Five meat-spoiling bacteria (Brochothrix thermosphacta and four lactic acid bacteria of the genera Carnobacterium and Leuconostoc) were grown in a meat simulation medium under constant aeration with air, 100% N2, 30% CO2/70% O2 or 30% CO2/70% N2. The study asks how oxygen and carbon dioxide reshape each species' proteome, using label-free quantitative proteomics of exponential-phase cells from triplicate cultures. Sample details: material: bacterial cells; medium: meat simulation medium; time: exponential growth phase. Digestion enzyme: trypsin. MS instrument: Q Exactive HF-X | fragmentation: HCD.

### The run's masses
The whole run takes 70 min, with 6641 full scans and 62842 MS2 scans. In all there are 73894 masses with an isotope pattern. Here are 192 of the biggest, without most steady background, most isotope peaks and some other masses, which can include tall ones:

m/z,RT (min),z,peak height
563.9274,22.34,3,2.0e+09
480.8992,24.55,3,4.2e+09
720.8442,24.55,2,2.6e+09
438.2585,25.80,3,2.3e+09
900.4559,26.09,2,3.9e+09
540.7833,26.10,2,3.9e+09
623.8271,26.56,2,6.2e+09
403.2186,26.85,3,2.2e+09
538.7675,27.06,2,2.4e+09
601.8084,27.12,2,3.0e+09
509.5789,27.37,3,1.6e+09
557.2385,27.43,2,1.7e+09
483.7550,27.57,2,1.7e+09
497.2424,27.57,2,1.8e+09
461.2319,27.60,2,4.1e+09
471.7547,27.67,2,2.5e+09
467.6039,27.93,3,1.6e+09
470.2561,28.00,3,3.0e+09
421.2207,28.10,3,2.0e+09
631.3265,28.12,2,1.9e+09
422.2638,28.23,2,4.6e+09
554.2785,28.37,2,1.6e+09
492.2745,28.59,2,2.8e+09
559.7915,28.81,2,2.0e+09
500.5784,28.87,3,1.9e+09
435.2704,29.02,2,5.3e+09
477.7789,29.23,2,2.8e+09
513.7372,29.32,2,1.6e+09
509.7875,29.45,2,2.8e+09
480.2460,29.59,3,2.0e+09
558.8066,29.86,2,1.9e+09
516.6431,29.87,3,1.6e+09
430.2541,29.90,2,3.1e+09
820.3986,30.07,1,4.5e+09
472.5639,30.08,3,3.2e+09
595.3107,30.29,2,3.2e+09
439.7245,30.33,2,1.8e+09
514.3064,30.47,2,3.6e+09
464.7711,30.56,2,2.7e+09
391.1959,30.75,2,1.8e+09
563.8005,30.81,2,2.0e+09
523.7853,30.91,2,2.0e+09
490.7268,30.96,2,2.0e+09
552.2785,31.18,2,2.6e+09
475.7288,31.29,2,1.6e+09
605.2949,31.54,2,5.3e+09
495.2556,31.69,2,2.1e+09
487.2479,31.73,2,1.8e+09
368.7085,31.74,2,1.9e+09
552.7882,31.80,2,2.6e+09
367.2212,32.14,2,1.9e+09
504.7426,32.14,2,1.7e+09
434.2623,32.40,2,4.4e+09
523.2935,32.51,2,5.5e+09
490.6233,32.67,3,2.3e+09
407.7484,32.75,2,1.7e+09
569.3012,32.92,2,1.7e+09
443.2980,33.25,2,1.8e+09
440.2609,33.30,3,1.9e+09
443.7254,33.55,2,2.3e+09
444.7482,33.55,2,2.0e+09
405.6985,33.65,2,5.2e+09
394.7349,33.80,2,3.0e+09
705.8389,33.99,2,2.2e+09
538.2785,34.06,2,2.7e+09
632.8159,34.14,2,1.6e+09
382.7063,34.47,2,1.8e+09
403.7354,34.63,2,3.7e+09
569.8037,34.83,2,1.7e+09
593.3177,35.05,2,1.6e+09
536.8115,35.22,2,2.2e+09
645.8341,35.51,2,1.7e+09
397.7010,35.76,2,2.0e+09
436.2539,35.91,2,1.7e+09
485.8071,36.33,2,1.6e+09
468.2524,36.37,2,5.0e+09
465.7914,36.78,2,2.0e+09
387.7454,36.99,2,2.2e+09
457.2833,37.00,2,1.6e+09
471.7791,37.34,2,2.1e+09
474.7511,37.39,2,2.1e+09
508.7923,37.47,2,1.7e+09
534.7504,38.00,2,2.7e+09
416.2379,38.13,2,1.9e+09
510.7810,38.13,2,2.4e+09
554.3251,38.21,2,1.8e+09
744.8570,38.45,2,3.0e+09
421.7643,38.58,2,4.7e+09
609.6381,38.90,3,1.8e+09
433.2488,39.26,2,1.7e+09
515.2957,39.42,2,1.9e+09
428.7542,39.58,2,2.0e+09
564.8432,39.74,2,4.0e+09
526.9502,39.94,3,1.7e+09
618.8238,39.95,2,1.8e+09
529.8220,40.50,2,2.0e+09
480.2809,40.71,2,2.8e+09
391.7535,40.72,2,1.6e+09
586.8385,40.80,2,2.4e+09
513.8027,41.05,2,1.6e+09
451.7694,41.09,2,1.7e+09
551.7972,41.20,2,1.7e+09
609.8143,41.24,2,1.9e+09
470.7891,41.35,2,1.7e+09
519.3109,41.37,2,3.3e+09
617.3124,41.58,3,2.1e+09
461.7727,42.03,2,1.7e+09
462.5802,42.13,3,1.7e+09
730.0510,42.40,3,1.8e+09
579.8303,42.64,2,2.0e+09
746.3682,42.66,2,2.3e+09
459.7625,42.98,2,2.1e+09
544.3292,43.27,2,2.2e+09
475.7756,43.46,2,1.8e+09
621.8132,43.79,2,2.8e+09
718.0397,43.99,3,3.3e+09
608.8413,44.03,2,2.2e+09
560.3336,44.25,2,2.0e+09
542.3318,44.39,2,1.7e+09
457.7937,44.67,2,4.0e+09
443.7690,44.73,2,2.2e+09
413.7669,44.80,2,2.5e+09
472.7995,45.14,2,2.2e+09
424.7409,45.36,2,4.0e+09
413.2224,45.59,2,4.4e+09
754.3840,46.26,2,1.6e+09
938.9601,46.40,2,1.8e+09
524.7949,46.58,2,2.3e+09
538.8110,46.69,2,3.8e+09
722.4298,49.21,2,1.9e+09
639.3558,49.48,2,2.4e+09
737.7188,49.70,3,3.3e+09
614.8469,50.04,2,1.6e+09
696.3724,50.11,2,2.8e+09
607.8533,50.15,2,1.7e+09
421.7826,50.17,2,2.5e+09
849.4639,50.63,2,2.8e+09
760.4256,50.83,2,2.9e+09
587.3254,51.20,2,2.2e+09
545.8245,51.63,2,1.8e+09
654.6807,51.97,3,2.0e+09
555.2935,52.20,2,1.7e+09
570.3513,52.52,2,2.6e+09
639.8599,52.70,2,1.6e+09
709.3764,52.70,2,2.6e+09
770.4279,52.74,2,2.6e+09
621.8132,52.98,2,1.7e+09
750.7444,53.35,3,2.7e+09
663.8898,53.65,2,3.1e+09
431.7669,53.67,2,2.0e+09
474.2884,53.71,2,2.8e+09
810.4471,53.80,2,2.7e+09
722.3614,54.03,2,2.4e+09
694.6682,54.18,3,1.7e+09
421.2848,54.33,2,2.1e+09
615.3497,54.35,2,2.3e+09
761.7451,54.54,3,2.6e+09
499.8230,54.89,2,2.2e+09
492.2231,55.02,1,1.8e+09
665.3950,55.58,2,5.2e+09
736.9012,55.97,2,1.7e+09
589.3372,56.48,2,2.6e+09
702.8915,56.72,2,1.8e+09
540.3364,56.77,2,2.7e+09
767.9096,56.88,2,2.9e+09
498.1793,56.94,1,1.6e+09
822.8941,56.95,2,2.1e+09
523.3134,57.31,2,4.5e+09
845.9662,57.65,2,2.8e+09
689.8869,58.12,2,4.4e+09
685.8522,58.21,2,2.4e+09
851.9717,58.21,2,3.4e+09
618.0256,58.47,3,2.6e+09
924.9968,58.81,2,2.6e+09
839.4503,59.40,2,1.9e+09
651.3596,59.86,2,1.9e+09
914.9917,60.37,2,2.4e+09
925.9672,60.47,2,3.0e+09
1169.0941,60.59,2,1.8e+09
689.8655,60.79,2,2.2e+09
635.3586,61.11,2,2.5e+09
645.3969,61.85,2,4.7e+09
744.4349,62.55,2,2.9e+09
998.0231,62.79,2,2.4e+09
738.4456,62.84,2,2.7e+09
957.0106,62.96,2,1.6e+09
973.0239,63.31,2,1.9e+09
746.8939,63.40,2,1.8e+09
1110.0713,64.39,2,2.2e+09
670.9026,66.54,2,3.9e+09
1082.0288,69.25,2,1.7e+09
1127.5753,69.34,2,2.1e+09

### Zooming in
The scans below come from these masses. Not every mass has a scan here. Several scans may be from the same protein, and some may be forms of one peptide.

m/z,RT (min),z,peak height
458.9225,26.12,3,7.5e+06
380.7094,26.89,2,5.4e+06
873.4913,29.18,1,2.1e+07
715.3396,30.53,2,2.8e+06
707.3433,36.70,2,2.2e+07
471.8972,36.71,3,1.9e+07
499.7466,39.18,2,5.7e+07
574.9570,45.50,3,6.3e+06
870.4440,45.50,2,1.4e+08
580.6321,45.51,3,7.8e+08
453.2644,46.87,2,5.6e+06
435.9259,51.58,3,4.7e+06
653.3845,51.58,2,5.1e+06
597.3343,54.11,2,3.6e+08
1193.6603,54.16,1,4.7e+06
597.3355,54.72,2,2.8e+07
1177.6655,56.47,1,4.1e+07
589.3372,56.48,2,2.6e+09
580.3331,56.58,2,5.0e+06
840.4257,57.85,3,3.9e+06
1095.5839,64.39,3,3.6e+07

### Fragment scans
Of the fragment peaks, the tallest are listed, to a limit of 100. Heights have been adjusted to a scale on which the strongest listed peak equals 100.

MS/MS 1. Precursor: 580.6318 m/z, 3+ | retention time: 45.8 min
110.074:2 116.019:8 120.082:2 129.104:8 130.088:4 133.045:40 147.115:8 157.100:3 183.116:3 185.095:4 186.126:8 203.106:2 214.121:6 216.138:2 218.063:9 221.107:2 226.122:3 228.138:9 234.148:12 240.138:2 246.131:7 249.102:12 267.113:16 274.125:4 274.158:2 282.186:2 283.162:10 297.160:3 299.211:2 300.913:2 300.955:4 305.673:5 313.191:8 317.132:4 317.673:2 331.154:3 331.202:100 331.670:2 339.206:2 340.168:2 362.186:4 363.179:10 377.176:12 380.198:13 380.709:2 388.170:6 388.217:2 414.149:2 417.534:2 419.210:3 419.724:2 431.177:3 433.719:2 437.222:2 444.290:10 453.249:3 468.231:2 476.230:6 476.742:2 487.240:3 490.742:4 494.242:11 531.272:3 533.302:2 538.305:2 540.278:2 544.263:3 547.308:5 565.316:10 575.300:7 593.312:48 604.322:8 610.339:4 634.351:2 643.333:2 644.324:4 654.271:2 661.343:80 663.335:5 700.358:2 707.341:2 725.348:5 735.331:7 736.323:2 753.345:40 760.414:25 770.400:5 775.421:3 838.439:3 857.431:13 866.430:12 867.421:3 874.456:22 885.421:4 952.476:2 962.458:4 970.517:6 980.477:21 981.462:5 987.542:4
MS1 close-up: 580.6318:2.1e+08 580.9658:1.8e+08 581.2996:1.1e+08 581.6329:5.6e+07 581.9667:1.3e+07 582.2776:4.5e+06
Assigned peaks: {"110.074": "immonium H", "129.104": "y1-H2O", "130.088": "y1-NH3", "133.045": "immonium C(cam)", "147.115": "y1", "157.100": "y3-H2O^2+", "185.095": "internal PS", "186.126": "internal NV-CO", "214.121": "internal NV", "216.138": "y2-H2O", "218.063": "internal GC(cam)", "228.138": "internal LN", "234.148": "y2", "246.131": "internal C(cam)L-CO", "249.102": "b2-H2O", "267.113": "b2", "274.125": "internal C(cam)L", "297.160": "b6^2+", "313.191": "y3-H2O", "317.132": "internal GVC(cam)", "331.202": "y3", "362.186": "b3-H2O", "377.176": "b7^2+", "380.198": "b3", "380.709": "y7^2+", "388.170": "internal C(cam)LN", "419.210": "b4-H2O", "431.177": "internal NVGC(cam)", "433.719": "b8^2+", "437.222": "b4", "444.290": "y4", "476.230": "b5-H2O", "487.240": "internal VC(cam)LN", "490.742": "b9^2+", "494.242": "b5", "531.272": "b10-H2O^2+", "540.278": "b10^2+", "565.316": "a6", "575.300": "b6-H2O", "593.312": "b6", "604.322": "y5", "643.333": "y6-H2O", "661.343": "y6", "725.348": "a7", "735.331": "b7-H2O", "753.345": "b7", "760.414": "y7", "838.439": "a8", "857.431": "y8-NH3", "866.430": "b8", "874.456": "y8", "952.476": "a9", "962.458": "b9-H2O", "970.517": "y9-NH3", "980.477": "b9", "987.542": "y9"}
Sequence: EHIGGVC(cam)LNVGC(cam)IPSK
Certainty: confident, 99%

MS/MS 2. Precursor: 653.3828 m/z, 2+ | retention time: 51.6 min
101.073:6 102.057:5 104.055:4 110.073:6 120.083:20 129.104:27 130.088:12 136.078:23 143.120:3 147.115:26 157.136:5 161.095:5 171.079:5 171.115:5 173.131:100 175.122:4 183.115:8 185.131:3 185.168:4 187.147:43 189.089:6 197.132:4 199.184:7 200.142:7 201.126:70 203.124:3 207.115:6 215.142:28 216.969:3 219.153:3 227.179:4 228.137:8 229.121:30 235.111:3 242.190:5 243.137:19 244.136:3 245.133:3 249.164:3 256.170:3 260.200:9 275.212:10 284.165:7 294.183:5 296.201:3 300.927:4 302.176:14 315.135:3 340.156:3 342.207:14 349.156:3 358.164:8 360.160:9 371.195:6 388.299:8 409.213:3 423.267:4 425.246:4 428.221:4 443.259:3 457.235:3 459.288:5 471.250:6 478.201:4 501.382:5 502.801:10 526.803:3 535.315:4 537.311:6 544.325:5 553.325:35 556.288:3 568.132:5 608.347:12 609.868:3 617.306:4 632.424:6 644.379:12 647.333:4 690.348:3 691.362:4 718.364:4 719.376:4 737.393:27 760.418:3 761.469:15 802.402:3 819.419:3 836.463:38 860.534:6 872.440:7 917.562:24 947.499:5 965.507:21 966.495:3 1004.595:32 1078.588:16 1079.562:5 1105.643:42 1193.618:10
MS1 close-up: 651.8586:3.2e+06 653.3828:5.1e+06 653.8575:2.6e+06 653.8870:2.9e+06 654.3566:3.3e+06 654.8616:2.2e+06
Assigned peaks: {"102.057": "immonium E", "104.055": "immonium M", "129.104": "y1-H2O", "130.088": "y1-NH3", "147.115": "y1", "161.095": "internal TS-CO", "171.079": "internal TS-H2O", "173.131": "a2", "183.115": "b2-H2O", "187.147": "internal LT-CO", "189.089": "internal TS", "197.132": "internal LT-H2O", "199.184": "internal LL-CO", "201.126": "b2", "215.142": "internal LT", "227.179": "internal LL", "242.190": "internal LK", "245.133": "internal ML", "275.212": "y2", "284.165": "b3-H2O", "302.176": "b3", "371.195": "b4-H2O", "388.299": "y3", "428.221": "b5-H2O", "459.288": "y8^2+", "501.382": "y4", "502.801": "y9^2+", "544.325": "y10-H2O^2+", "553.325": "y10^2+", "609.868": "y11^2+", "632.424": "y5", "644.379": "parent-H2O^2+", "761.469": "y6", "860.534": "y7", "917.562": "y8", "1004.595": "y9", "1105.643": "y10"}
Sequence: SLTSGVEMLLKK
Certainty: confident, 99%
Likely interfering peptide: LDLEVEANYIK, 2+, precursor 653.86. Ions: b2 229.121, y2 260.200, b3 342.207, y3 423.267, b4 471.250, y4 537.311, y5 608.347, y6 737.393, y7 836.463, y8 965.507, y9 1078.588, y10 1193.618

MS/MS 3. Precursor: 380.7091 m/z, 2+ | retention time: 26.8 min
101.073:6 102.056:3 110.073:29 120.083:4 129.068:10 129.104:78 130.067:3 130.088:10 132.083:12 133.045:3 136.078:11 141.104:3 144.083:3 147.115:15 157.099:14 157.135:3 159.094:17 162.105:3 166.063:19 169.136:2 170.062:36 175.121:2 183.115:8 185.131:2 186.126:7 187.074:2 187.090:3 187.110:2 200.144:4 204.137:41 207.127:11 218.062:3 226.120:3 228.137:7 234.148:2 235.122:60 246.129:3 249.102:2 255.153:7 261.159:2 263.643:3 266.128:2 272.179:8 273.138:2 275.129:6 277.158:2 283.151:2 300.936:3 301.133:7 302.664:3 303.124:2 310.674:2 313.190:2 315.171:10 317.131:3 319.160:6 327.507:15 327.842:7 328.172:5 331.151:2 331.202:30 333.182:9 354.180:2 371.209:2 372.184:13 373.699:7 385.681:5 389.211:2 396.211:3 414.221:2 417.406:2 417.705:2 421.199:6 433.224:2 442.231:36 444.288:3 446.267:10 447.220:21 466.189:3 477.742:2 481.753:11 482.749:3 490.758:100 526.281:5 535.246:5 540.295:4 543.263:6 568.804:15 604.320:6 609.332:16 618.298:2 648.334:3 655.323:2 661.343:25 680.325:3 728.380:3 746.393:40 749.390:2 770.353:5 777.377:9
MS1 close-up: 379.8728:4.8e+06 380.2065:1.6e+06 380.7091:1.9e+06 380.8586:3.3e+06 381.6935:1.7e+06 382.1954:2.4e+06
Relative to scan 1, the neutral mass is about 979.47 Da lighter. The peaks in common include scan 1's y1, y2, y3, y4, y5 and y6.
Assigned peaks: {"129.104": "a2", "130.088": "y1-NH3", "133.045": "immonium C(cam)", "147.115": "y1", "157.099": "b2", "234.148": "y2", "302.664": "y5^2+", "313.190": "y3-H2O", "317.131": "b3", "331.202": "y3", "444.288": "y4", "604.320": "y5", "661.343": "y6"}
Sequence: VGC(cam)IPSK
Certainty: probable, 90%

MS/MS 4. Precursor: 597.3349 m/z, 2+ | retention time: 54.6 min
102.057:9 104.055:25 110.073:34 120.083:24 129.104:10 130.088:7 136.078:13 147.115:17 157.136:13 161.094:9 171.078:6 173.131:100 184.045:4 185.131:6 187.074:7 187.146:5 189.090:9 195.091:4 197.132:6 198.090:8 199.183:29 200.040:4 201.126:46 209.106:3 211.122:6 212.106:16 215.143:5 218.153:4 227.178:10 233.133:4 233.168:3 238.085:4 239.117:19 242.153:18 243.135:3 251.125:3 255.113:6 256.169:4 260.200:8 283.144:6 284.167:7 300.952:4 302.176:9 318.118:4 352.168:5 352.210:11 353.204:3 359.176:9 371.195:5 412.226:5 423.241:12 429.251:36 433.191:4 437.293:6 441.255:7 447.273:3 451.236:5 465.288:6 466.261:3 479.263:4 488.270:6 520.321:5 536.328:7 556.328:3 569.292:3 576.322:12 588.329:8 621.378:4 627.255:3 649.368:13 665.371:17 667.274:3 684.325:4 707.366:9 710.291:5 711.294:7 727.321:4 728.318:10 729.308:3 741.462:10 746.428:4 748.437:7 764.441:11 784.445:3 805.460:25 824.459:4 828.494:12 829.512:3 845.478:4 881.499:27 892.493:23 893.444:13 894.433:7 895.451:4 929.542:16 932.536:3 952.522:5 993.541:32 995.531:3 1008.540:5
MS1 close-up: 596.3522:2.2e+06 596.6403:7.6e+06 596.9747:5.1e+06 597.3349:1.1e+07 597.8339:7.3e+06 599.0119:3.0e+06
Against scan 2, this peptide measures about 112.10 Da lighter. Shared peaks include that scan's b2, b3 and y1. Moved by the same mass: scan 2's y5 to 520.321 (y4 here), y6 to 649.368 (y5 here), y7 to 748.437 (y6 here), y8 to 805.460 (y7 here), y9 to 892.493 (y8 here).
Assigned peaks: {"102.057": "immonium E", "104.055": "immonium M", "129.104": "y1-H2O", "130.088": "y1-NH3", "147.115": "y1", "173.131": "a2", "201.126": "b2", "260.200": "y2", "284.167": "b3-H2O", "302.176": "b3", "371.195": "b4-H2O", "488.270": "y9-H2O^2+", "520.321": "y4", "588.329": "parent-H2O^2+", "649.368": "y5", "741.462": "y7-CH4SO", "748.437": "y6", "805.460": "y7", "828.494": "y8-CH4SO", "892.493": "y8", "929.542": "y9-CH4SO", "993.541": "y9"}
Sequence: SLTSGVEM(ox)LLK
Certainty: confident, 99%
Likely interfering peptide: TIHAIEVMGEMFPNAK, 3+, precursor 596.64. Ions: b2 215.143, y2 218.153, b4 423.241, y4 429.251, b5 536.328, y5 576.322, b6 665.371, y6 707.366, b7 764.441

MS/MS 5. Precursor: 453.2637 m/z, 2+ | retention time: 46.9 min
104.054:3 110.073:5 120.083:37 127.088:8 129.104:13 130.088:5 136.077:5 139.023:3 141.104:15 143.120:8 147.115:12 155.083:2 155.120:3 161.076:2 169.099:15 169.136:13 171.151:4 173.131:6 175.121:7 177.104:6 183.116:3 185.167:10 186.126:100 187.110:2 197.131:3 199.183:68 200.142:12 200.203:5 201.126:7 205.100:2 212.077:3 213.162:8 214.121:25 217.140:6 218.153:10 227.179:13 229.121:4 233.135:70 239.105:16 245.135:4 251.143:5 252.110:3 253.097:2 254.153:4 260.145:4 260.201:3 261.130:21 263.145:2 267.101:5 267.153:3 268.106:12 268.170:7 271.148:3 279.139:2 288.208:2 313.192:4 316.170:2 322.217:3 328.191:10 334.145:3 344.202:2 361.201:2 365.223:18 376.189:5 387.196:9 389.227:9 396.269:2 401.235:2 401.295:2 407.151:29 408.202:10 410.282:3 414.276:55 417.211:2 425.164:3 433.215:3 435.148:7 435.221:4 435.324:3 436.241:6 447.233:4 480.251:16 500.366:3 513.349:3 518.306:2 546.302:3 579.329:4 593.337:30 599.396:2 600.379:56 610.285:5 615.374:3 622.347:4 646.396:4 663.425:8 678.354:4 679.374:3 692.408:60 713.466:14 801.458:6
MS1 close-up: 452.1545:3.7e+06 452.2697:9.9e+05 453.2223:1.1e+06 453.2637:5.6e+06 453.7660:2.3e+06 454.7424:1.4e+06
Assigned peaks: {"120.083": "immonium F", "129.104": "y1-H2O", "130.088": "y1-NH3", "147.115": "y1", "186.126": "a2", "200.142": "y2-H2O", "201.126": "y2-NH3", "214.121": "b2", "218.153": "y2", "313.192": "b3", "328.191": "internal VLD", "334.145": "internal DFA", "365.223": "y3", "447.233": "internal LDFA", "480.251": "y4", "593.337": "y5", "692.408": "y6"}
Sequence: NVVLDFAK
Certainty: confident, 99%

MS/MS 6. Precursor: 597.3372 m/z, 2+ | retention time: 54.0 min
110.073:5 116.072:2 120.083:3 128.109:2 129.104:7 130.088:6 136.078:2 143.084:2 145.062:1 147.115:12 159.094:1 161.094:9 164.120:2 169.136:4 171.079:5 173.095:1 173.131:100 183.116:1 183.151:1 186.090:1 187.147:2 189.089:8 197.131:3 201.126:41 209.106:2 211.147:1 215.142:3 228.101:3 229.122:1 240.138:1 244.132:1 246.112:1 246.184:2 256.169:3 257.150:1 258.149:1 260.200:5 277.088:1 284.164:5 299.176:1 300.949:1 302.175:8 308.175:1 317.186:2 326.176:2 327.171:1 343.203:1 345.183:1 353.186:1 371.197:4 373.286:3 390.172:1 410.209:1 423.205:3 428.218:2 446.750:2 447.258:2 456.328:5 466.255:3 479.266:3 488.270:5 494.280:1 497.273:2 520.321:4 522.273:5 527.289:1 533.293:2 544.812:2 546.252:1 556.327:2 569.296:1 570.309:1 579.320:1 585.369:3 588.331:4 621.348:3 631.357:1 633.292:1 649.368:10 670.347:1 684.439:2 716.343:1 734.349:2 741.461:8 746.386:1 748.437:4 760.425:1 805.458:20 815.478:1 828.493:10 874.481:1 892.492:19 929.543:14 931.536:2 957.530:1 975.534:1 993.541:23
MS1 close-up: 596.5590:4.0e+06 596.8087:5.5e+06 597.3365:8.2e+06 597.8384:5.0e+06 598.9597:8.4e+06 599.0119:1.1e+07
Same precursor as scan 4. Shared peaks include scan 4's y1, y2, y4, y5, y6, y7, y8 and y9.
Assigned peaks: {"129.104": "y1-H2O", "130.088": "y1-NH3", "145.062": "internal SG", "147.115": "y1", "161.094": "internal TS-CO", "171.079": "internal TS-H2O", "173.131": "a2", "183.116": "b2-H2O", "187.147": "internal LT-CO", "189.089": "internal TS", "197.131": "internal LT-H2O", "201.126": "b2", "215.142": "internal LT", "228.101": "internal TSG-H2O", "229.122": "internal VE", "244.132": "internal SGV", "246.112": "internal TSG", "260.200": "y2", "277.088": "internal EM(ox)", "284.164": "b3-H2O", "302.175": "b3", "345.183": "internal TSGV", "371.197": "b4-H2O", "373.286": "y3", "390.172": "internal EM(ox)L", "428.218": "b5-H2O", "446.750": "y8^2+", "456.328": "y4-CH4SO", "488.270": "y9-H2O^2+", "497.273": "y9^2+", "520.321": "y4", "527.289": "b6-H2O", "544.812": "y10-H2O^2+", "585.369": "y5-CH4SO", "588.331": "parent-H2O^2+", "631.357": "y5-H2O", "649.368": "y5", "684.439": "y6-CH4SO", "741.461": "y7-CH4SO", "748.437": "y6", "805.458": "y7", "828.493": "y8-CH4SO", "874.481": "y8-H2O", "892.492": "y8", "929.543": "y9-CH4SO", "975.534": "y9-H2O", "993.541": "y9"}
Sequence: SLTSGVEM(ox)LLK
Certainty: confident, 99%

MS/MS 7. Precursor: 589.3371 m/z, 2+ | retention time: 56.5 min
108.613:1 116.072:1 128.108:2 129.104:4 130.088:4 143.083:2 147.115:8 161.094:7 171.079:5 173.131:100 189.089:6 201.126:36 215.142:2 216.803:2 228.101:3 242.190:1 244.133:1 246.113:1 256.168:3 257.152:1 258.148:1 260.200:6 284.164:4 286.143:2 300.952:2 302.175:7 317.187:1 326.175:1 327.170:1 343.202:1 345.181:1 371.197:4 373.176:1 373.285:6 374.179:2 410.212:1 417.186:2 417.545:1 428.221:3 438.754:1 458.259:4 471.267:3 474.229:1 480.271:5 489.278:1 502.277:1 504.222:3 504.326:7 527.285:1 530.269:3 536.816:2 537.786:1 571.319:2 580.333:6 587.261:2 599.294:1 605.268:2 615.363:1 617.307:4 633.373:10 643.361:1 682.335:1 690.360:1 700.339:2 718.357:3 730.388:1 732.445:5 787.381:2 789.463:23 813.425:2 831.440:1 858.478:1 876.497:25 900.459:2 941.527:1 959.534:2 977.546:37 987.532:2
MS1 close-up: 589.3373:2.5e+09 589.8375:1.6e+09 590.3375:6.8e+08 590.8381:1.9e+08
Against scan 4, the neutral mass is about 16.00 Da lighter. Shared peaks include scan 4's b2, b3, y1 and y2. Shifted by that mass: scan 4's y4 to 504.326, y5 to 633.373, y6 to 732.445, y7 to 789.463, y8 to 876.497.
Assigned peaks: {"129.104": "y1-H2O", "130.088": "y1-NH3", "147.115": "y1", "161.094": "internal TS-CO", "171.079": "internal TS-H2O", "173.131": "a2", "189.089": "internal TS", "201.126": "b2", "215.142": "internal LT", "228.101": "internal TSG-H2O", "242.190": "y2-H2O", "244.133": "internal SGV", "246.113": "internal TSG", "260.200": "y2", "284.164": "b3-H2O", "286.143": "internal GVE", "302.175": "b3", "317.187": "y5^2+", "345.181": "internal TSGV", "371.197": "b4-H2O", "373.176": "internal SGVE", "373.285": "y3", "374.179": "internal EML", "417.186": "internal GVEM", "428.221": "b5-H2O", "438.754": "y8^2+", "480.271": "y9-H2O^2+", "489.278": "y9^2+", "504.326": "y4", "527.285": "b6-H2O", "536.816": "y10-H2O^2+", "580.333": "parent-H2O^2+", "615.363": "y5-H2O", "633.373": "y5", "732.445": "y6", "787.381": "b8-H2O", "789.463": "y7", "858.478": "y8-H2O", "876.497": "y8", "900.459": "b9-H2O", "959.534": "y9-H2O", "977.546": "y9"}
Sequence: SLTSGVEMLLK
Certainty: confident, 99%

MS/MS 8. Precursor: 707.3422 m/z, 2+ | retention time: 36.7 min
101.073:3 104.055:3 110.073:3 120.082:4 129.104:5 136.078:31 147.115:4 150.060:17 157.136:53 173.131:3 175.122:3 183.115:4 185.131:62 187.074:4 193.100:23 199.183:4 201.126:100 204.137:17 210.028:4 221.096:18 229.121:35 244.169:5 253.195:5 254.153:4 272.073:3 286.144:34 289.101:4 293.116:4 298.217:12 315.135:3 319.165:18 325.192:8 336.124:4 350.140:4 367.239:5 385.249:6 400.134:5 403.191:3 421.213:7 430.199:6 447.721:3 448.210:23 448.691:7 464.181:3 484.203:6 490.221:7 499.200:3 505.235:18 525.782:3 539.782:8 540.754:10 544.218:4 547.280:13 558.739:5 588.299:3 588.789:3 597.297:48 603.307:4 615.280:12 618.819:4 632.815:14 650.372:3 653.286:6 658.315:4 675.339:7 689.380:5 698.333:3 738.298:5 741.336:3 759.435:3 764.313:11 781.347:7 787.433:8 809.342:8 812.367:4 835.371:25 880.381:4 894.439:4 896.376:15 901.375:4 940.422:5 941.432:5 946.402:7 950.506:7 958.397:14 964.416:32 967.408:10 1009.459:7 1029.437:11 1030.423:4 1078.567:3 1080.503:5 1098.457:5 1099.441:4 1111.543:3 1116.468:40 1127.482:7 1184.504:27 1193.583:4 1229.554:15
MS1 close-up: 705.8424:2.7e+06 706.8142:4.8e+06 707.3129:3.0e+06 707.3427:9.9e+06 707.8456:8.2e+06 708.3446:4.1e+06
Assigned peaks: {"101.073": "immonium Q", "104.055": "immonium M", "110.073": "immonium H", "136.078": "immonium Y", "150.060": "y1", "157.136": "a2", "185.131": "b2", "221.096": "y2", "298.217": "b3", "315.135": "internal QDA", "336.124": "y3", "367.239": "b4-H2O", "385.249": "b4", "403.191": "internal AGHH", "539.782": "b10^2+", "544.218": "internal HYQD", "558.739": "y10^2+", "588.789": "b11-NH3^2+", "597.297": "b11^2+", "615.280": "y11^2+", "632.815": "b12^2+", "650.372": "b7", "698.333": "parent-H2O^2+", "759.435": "a8", "764.313": "y6", "787.433": "b8", "901.375": "y7", "958.397": "y8", "1029.437": "y9", "1078.567": "b10", "1098.457": "y10-H2O", "1099.441": "y10-NH3", "1116.468": "y10", "1193.583": "b11", "1229.554": "y11"}
Sequence: ALISAGHHYQDAM
Certainty: confident, 99%

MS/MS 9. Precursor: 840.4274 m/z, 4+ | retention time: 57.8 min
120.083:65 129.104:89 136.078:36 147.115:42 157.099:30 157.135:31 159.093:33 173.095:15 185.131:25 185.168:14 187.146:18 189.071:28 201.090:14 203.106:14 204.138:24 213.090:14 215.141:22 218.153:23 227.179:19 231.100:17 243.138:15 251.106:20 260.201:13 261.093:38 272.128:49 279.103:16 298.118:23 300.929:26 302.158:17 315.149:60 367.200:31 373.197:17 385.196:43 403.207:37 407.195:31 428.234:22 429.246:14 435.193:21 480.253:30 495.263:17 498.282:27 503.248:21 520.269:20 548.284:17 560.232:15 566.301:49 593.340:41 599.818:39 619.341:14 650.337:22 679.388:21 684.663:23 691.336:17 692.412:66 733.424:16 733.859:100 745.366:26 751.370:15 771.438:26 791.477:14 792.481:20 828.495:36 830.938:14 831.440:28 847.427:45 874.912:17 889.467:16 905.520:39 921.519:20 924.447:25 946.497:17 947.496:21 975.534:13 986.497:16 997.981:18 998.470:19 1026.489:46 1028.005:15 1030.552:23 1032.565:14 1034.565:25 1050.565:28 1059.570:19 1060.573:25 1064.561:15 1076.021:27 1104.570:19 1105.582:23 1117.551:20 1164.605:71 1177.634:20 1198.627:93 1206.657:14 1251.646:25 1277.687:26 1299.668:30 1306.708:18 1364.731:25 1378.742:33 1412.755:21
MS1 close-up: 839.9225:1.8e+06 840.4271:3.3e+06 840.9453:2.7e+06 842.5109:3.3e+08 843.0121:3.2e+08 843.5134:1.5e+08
Assigned peaks: {"120.083": "immonium F", "129.104": "y1-H2O", "136.078": "immonium Y", "147.115": "y1", "157.135": "a2", "185.131": "b2", "218.153": "y2", "480.253": "y4", "593.340": "y5", "684.663": "b19^3+", "692.412": "y6", "751.370": "b21^3+", "791.477": "y7", "792.481": "y7 M+1", "874.912": "b16^2+", "905.520": "y8", "924.447": "b17^2+", "997.981": "b18^2+", "1026.489": "b19^2+", "1034.565": "y9", "1076.021": "b20^2+", "1117.551": "b21-H2O^2+", "1206.657": "y11"}
Sequence: ALISAGHHYQDAMHSEVFGVTAENVVLDFAK as its M+2 isotope
Certainty: probable, 90%

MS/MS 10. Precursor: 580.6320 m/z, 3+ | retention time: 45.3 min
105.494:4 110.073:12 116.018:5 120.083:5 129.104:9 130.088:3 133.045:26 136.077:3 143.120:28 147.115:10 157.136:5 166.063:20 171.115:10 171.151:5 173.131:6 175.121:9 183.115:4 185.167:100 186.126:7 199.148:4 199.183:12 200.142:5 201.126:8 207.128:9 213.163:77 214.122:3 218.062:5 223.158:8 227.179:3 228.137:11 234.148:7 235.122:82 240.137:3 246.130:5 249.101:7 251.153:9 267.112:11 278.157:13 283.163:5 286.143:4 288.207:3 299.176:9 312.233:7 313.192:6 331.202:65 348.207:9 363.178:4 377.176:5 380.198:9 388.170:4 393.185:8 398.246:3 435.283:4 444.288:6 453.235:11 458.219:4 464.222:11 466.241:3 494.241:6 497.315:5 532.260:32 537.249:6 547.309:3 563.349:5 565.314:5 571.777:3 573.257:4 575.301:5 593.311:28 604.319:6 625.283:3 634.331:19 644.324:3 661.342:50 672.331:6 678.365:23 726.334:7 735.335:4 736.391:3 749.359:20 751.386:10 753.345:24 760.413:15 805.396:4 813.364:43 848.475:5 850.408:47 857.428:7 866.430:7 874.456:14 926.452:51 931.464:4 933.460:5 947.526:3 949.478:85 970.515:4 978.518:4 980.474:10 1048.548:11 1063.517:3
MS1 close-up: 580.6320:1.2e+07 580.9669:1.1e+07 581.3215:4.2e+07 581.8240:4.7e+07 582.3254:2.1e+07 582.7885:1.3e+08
Same precursor as scan 1 and at about the same time. Recurring here: scan 1's y1, y2, y3, y4, y5, y6, y7 and y8.
Assigned peaks: {"110.073": "immonium H", "129.104": "y1-H2O", "130.088": "y1-NH3", "133.045": "immonium C(cam)", "147.115": "y1", "214.122": "internal GGV", "228.137": "internal IGG", "234.148": "y2", "249.101": "b2-H2O", "267.112": "b2", "313.192": "y3-H2O", "331.202": "y3", "377.176": "b7^2+", "380.198": "b3", "388.170": "internal C(cam)LN", "444.288": "y4", "494.241": "b5", "565.314": "a6", "575.301": "b6-H2O", "593.311": "b6", "604.319": "y5", "661.342": "y6", "672.331": "y13-NH3^2+", "735.335": "b7-H2O", "753.345": "b7", "760.413": "y7", "857.428": "y8-NH3", "866.430": "b8", "874.456": "y8", "970.515": "y9-NH3", "980.474": "b9"}
Sequence: EHIGGVC(cam)LNVGC(cam)IPSK
Certainty: confident, 99%

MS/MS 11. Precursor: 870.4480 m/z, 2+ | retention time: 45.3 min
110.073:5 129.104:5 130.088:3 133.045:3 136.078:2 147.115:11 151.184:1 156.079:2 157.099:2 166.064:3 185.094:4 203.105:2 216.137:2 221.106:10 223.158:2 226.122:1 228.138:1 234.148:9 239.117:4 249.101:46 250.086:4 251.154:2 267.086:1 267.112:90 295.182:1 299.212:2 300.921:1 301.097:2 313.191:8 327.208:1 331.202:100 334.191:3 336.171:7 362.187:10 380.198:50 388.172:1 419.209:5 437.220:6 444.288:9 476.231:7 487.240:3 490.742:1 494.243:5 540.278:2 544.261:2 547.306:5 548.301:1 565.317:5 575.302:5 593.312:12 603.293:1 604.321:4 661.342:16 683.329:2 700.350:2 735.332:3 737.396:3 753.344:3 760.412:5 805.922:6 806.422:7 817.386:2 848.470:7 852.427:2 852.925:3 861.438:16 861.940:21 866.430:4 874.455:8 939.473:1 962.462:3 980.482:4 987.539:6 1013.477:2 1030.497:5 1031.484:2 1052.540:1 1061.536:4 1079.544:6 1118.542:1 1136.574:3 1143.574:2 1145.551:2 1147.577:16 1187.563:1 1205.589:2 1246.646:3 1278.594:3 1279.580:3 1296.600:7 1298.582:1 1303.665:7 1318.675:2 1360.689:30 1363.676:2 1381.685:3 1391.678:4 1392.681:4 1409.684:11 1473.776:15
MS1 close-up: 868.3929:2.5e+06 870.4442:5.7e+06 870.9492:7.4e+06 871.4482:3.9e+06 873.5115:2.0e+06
The same neutral mass as scan 10, in a different charge state and at about the same time. The peaks in common include scan 10's y1, y2, y3, y4, y5, y6, y7 and y8.
Assigned peaks: {"110.073": "immonium H", "129.104": "y1-H2O", "130.088": "y1-NH3", "133.045": "immonium C(cam)", "147.115": "y1", "157.099": "internal GV", "185.094": "internal PS", "216.137": "y2-H2O", "223.158": "internal HI-CO", "228.138": "internal LN", "234.148": "y2", "239.117": "a2", "249.101": "b2-H2O", "251.154": "internal HI", "267.112": "b2", "313.191": "y3-H2O", "327.208": "internal LNV", "331.202": "y3", "362.187": "b3-H2O", "380.198": "b3", "388.172": "internal C(cam)LN", "419.209": "b4-H2O", "437.220": "b4", "444.288": "y4", "476.231": "b5-H2O", "487.240": "internal VC(cam)LN", "490.742": "b9^2+", "494.243": "b5", "540.278": "b10^2+", "565.317": "a6", "575.302": "b6-H2O", "593.312": "b6", "604.321": "y5", "661.342": "y6", "735.332": "b7-H2O", "737.396": "y14^2+", "753.344": "b7", "760.412": "y7", "805.922": "y15^2+", "806.422": "y15^2+ M+1", "861.438": "parent-H2O^2+", "861.940": "parent-H2O^2+ M+1", "866.430": "b8", "874.455": "y8", "962.462": "b9-H2O", "980.482": "b9", "987.539": "y9", "1061.536": "b10-H2O", "1079.544": "b10", "1136.574": "b11", "1147.577": "y10", "1246.646": "y11", "1278.594": "b12-H2O", "1279.580": "b12-NH3", "1296.600": "b12", "1303.665": "y12", "1360.689": "y13", "1381.685": "a13", "1391.678": "b13-H2O", "1392.681": "b13-H2O M+1", "1409.684": "b13", "1473.776": "y14"}
Sequence: EHIGGVC(cam)LNVGC(cam)IPSK
Certainty: confident, 99%

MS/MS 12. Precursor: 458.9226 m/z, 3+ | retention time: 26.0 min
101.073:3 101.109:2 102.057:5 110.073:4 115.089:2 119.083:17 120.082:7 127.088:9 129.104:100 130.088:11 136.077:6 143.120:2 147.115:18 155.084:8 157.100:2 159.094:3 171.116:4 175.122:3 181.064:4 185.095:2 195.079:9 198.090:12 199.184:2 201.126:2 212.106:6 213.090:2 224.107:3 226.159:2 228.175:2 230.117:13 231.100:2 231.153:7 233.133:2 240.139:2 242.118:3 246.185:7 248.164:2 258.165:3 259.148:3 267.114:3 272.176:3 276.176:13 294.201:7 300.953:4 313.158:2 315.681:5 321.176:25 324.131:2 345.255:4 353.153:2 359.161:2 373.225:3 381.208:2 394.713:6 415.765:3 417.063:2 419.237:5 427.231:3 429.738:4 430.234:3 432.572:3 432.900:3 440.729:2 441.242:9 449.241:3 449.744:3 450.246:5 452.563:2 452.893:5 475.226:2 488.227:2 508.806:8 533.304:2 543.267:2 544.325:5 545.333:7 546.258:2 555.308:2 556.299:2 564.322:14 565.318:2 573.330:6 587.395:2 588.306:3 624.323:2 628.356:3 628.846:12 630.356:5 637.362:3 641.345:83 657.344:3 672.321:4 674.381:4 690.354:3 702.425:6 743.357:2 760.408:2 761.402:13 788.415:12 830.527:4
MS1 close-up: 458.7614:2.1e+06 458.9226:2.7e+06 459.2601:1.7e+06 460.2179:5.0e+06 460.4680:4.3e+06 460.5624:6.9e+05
Assigned peaks: {"101.073": "immonium Q", "101.109": "immonium K", "102.057": "immonium E", "129.104": "y1-H2O", "130.088": "y1-NH3", "147.115": "y1", "159.094": "immonium W", "212.106": "b2-H2O", "213.090": "b2-NH3", "228.175": "y2-H2O", "230.117": "b2", "246.185": "y2", "294.201": "y5^2+", "345.255": "y3", "359.161": "b3", "415.765": "y7^2+", "508.806": "y8^2+", "564.322": "y9-H2O^2+", "573.330": "y9^2+", "587.395": "y5", "628.356": "y10-H2O^2+", "628.846": "y10-NH3^2+", "637.362": "y10^2+", "702.425": "y6", "830.527": "y7"}
Sequence: TQEWKDNKVVK
Certainty: confident, 99%

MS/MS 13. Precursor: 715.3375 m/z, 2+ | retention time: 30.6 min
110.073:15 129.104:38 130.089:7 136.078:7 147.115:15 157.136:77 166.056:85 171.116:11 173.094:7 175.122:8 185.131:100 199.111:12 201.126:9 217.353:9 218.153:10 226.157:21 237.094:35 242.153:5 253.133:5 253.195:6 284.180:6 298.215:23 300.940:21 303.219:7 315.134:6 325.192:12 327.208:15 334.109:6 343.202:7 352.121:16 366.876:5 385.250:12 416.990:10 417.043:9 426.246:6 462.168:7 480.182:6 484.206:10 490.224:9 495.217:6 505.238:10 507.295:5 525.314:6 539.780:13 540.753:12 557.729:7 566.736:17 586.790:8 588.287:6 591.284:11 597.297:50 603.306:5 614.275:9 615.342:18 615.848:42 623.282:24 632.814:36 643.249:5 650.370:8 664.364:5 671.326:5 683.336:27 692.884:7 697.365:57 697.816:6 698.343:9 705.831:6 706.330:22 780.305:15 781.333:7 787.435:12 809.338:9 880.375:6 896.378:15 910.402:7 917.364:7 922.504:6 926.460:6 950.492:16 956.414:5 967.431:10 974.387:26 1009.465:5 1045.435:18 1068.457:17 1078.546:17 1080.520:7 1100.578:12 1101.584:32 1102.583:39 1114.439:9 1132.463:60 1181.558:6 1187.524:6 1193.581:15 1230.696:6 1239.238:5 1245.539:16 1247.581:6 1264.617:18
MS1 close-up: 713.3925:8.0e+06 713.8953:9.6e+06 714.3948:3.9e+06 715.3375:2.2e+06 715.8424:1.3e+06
Against scan 8, the neutral mass is about 15.99 Da heavier. The peaks in common include scan 8's b4, b7, b8, b10, b10^2+, b11, b11^2+ and b12^2+. Moved by the same mass: scan 8's y1 to 166.056, y2 to 237.094, y3 to 352.121, y6 to 780.305, y7 to 917.364.
Assigned peaks: {"110.073": "immonium H", "136.078": "immonium Y", "157.136": "a2", "166.056": "y1", "173.094": "y2-CH4SO", "185.131": "b2", "201.126": "internal IS", "237.094": "y2", "298.215": "b3", "315.134": "internal QDA", "334.109": "y3-H2O", "352.121": "y3", "385.250": "b4", "462.168": "y4-H2O", "480.182": "y4", "495.217": "internal GHHY", "539.780": "b10^2+", "557.729": "y10-H2O^2+", "566.736": "y10^2+", "588.287": "b11-H2O^2+", "597.297": "b11^2+", "614.275": "y11-H2O^2+", "623.282": "y11^2+", "632.814": "b12^2+", "643.249": "y5", "650.370": "b7", "683.336": "parent-CH4SO^2+", "706.330": "parent-H2O^2+", "780.305": "y6", "787.435": "b8", "917.364": "y7", "922.504": "a9", "950.492": "b9", "974.387": "y8", "1045.435": "y9", "1068.457": "y10-CH4SO", "1078.546": "b10", "1114.439": "y10-H2O", "1132.463": "y10", "1193.581": "b11", "1245.539": "y11", "1247.581": "b12-NH3", "1264.617": "b12"}
Sequence: ALISAGHHYQDAM(ox)
Certainty: confident, 99%

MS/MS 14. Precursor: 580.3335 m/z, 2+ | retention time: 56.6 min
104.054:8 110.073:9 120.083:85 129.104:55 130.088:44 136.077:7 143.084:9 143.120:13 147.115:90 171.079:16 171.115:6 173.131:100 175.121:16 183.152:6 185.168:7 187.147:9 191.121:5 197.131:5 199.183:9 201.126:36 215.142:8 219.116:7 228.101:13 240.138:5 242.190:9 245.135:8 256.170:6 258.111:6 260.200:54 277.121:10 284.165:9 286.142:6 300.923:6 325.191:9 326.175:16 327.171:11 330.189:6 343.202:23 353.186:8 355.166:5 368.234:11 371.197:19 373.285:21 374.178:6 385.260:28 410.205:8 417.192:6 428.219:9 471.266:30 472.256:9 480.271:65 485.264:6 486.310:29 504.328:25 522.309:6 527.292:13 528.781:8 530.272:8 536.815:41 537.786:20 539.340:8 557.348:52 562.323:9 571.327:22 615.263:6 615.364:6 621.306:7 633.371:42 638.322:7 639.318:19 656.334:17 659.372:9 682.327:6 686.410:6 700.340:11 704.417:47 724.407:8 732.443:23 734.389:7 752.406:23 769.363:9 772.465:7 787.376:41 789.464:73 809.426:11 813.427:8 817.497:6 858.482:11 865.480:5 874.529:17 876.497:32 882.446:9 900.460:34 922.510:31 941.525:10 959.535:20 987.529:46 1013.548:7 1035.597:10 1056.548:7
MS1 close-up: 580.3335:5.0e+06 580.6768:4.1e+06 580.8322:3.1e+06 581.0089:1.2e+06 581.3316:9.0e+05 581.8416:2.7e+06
Compared with scan 7, this peptide measures about 18.01 Da lighter. The peaks in common include scan 7's y1, y2, y3, y4, y5, y6, y7 and y8. Moved by the same mass, divided by the ion's charge: that scan's b3 to 284.165, y9 to 959.535, y9^2+ to 480.271.
Assigned peaks: {"104.054": "immonium M", "129.104": "y1-H2O", "130.088": "y1-NH3", "143.084": "internal T(-h2o)S-CO", "147.115": "y1", "171.079": "internal T(-h2o)S", "173.131": "a2", "197.131": "internal LT(-h2o)", "201.126": "b2", "228.101": "internal T(-h2o)SG", "242.190": "y2-H2O", "245.135": "internal ML", "256.170": "a3", "260.200": "y2", "284.165": "b3", "286.142": "internal GVE", "327.171": "internal T(-h2o)SGV", "343.202": "a4", "353.186": "b4-H2O", "371.197": "b4", "373.285": "y3", "374.178": "internal EML", "410.205": "b5-H2O", "428.219": "b5", "471.266": "y9-H2O^2+", "480.271": "y9^2+", "504.328": "y4", "527.292": "b6", "536.815": "y10^2+", "571.327": "parent-H2O^2+", "615.364": "y5-H2O", "633.371": "y5", "638.322": "b7-H2O", "656.334": "b7", "732.443": "y6", "769.363": "b8-H2O", "787.376": "b8", "789.464": "y7", "858.482": "y8-H2O", "876.497": "y8", "882.446": "b9-H2O", "900.460": "b9", "941.525": "y9-H2O", "959.535": "y9", "1013.548": "b10"}
Sequence: SLT(-h2o)SGVEMLLK
Certainty: probable, 85%
Other candidates: something else (unlikely, 15%)

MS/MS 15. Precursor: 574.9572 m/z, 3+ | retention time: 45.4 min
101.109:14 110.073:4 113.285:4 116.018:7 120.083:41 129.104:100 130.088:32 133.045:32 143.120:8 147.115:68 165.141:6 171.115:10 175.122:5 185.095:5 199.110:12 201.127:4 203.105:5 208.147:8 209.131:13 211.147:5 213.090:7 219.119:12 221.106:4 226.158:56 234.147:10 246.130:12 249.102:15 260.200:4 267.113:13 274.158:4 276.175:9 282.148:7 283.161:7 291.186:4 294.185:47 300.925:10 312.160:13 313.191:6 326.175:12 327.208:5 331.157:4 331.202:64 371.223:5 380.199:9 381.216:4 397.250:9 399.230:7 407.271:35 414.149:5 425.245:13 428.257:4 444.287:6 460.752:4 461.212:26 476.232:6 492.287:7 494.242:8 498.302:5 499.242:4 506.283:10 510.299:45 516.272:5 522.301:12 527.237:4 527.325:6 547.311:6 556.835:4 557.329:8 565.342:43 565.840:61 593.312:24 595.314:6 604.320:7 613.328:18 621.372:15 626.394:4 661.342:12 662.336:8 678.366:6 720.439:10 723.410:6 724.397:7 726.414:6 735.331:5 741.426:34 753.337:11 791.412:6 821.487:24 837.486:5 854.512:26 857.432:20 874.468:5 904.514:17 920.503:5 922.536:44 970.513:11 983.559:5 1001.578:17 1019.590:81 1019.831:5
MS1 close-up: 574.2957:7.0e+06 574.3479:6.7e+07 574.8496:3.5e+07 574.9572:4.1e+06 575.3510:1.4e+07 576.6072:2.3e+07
Relative to scan 1, the neutral mass is about 17.02 Da lighter. Recurring here: that scan's b5, b6, y1, y2, y3, y4, y5 and y6. Shifted by that mass: that scan's y8 to 857.432, y9 to 970.513.
Assigned peaks: {"101.109": "immonium K", "110.073": "immonium H", "129.104": "y1-H2O", "130.088": "y1-NH3", "133.045": "immonium C(cam)", "147.115": "y1", "234.147": "y2", "249.102": "b2-H2O", "267.113": "b2", "313.191": "y3-H2O", "327.208": "internal IGGV", "331.202": "y3", "380.199": "b3", "414.149": "internal N(-nh3)VGC(cam)", "444.287": "y4", "476.232": "b5-H2O", "494.242": "b5", "593.312": "b6", "604.320": "y5", "661.342": "y6", "735.331": "b7-H2O", "857.432": "y8", "970.513": "y9"}
Sequence: EHIGGVC(cam)LN(-nh3)VGC(cam)IPSK
Certainty: likely, 70%
Other candidates: something else (unlikely, 30%)

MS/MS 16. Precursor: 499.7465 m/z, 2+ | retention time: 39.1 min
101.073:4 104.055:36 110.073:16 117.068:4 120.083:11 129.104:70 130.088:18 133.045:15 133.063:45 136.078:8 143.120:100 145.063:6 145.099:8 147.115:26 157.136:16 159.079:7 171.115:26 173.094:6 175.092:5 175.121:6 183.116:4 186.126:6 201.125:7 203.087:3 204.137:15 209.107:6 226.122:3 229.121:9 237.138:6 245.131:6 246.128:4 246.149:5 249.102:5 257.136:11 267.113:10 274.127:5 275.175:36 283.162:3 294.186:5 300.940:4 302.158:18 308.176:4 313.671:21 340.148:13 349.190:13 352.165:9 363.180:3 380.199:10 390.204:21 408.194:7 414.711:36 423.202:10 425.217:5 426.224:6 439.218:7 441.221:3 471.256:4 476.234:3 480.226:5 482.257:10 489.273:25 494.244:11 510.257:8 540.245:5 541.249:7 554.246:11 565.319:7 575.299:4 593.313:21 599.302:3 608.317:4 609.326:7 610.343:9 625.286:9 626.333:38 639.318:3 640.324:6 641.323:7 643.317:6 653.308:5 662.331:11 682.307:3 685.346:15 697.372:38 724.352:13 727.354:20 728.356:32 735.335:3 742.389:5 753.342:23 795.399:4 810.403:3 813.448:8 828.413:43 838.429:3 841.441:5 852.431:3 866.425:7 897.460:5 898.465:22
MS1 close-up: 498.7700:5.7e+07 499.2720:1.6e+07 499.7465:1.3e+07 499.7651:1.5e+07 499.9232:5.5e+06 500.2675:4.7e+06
Against scan 1, this peptide measures about 741.40 Da lighter. Recurring here: scan 1's b2, b3, b5, b6, b7 and b8. Moved by the same mass: that scan's y8 to 133.063 (y1 here), y9 to 246.149 (y2 here).
Assigned peaks: {"110.073": "immonium H", "133.045": "immonium C(cam)", "133.063": "y1", "229.121": "y2-NH3", "246.149": "y2", "249.102": "b2-H2O", "267.113": "b2", "380.199": "b3", "476.234": "b5-H2O", "494.244": "b5", "565.319": "a6", "575.299": "b6-H2O", "593.313": "b6", "735.335": "b7-H2O", "753.342": "b7", "866.425": "b8"}
Sequence: EHIGGVC(cam)LN
Certainty: likely, 75%
Other candidates: something else (unlikely, 25%)

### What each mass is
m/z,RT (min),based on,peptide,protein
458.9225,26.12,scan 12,TQEWKDNKVVK,lpdA
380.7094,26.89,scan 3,VGC(cam)IPSK,lpdA
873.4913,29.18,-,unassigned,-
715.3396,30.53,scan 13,ALISAGHHYQDAM(ox),lpdA
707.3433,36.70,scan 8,ALISAGHHYQDAM,lpdA
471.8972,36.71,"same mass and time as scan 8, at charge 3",ALISAGHHYQDAM,lpdA
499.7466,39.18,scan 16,EHIGGVC(cam)LN (uncertain),"lpdA, if the peptide is right"
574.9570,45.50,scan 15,EHIGGVC(cam)LN(-nh3)VGC(cam)IPSK (uncertain),"lpdA, if the peptide is right"
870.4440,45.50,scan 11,EHIGGVC(cam)LNVGC(cam)IPSK,lpdA
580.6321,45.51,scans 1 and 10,EHIGGVC(cam)LNVGC(cam)IPSK,lpdA
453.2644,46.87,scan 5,NVVLDFAK,lpdA
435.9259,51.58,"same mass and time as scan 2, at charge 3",SLTSGVEMLLKK,lpdA
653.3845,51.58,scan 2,SLTSGVEMLLKK,lpdA
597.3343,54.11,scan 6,SLTSGVEM(ox)LLK,lpdA
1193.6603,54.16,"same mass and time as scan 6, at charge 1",SLTSGVEM(ox)LLK,lpdA
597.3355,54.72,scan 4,SLTSGVEM(ox)LLK,lpdA
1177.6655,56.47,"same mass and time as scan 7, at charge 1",SLTSGVEMLLK,lpdA
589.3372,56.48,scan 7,SLTSGVEMLLK,lpdA
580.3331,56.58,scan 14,SLT(-h2o)SGVEMLLK,lpdA
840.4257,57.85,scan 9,ALISAGHHYQDAMHSEVFGVTAENVVLDFAK as its M+2 isotope,lpdA
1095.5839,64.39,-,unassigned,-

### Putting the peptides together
- Scans 1, 2, 3, 4, 5, 6, 7, 8, 9, 10, 11, 12, 13 and 14: 8 peptides of Dihydrolipoyl dehydrogenase (lpdA, A0AAW9K3A7). These scans cover residues 41-110 of its 468 residues. Scans 15 and 16 may belong here too.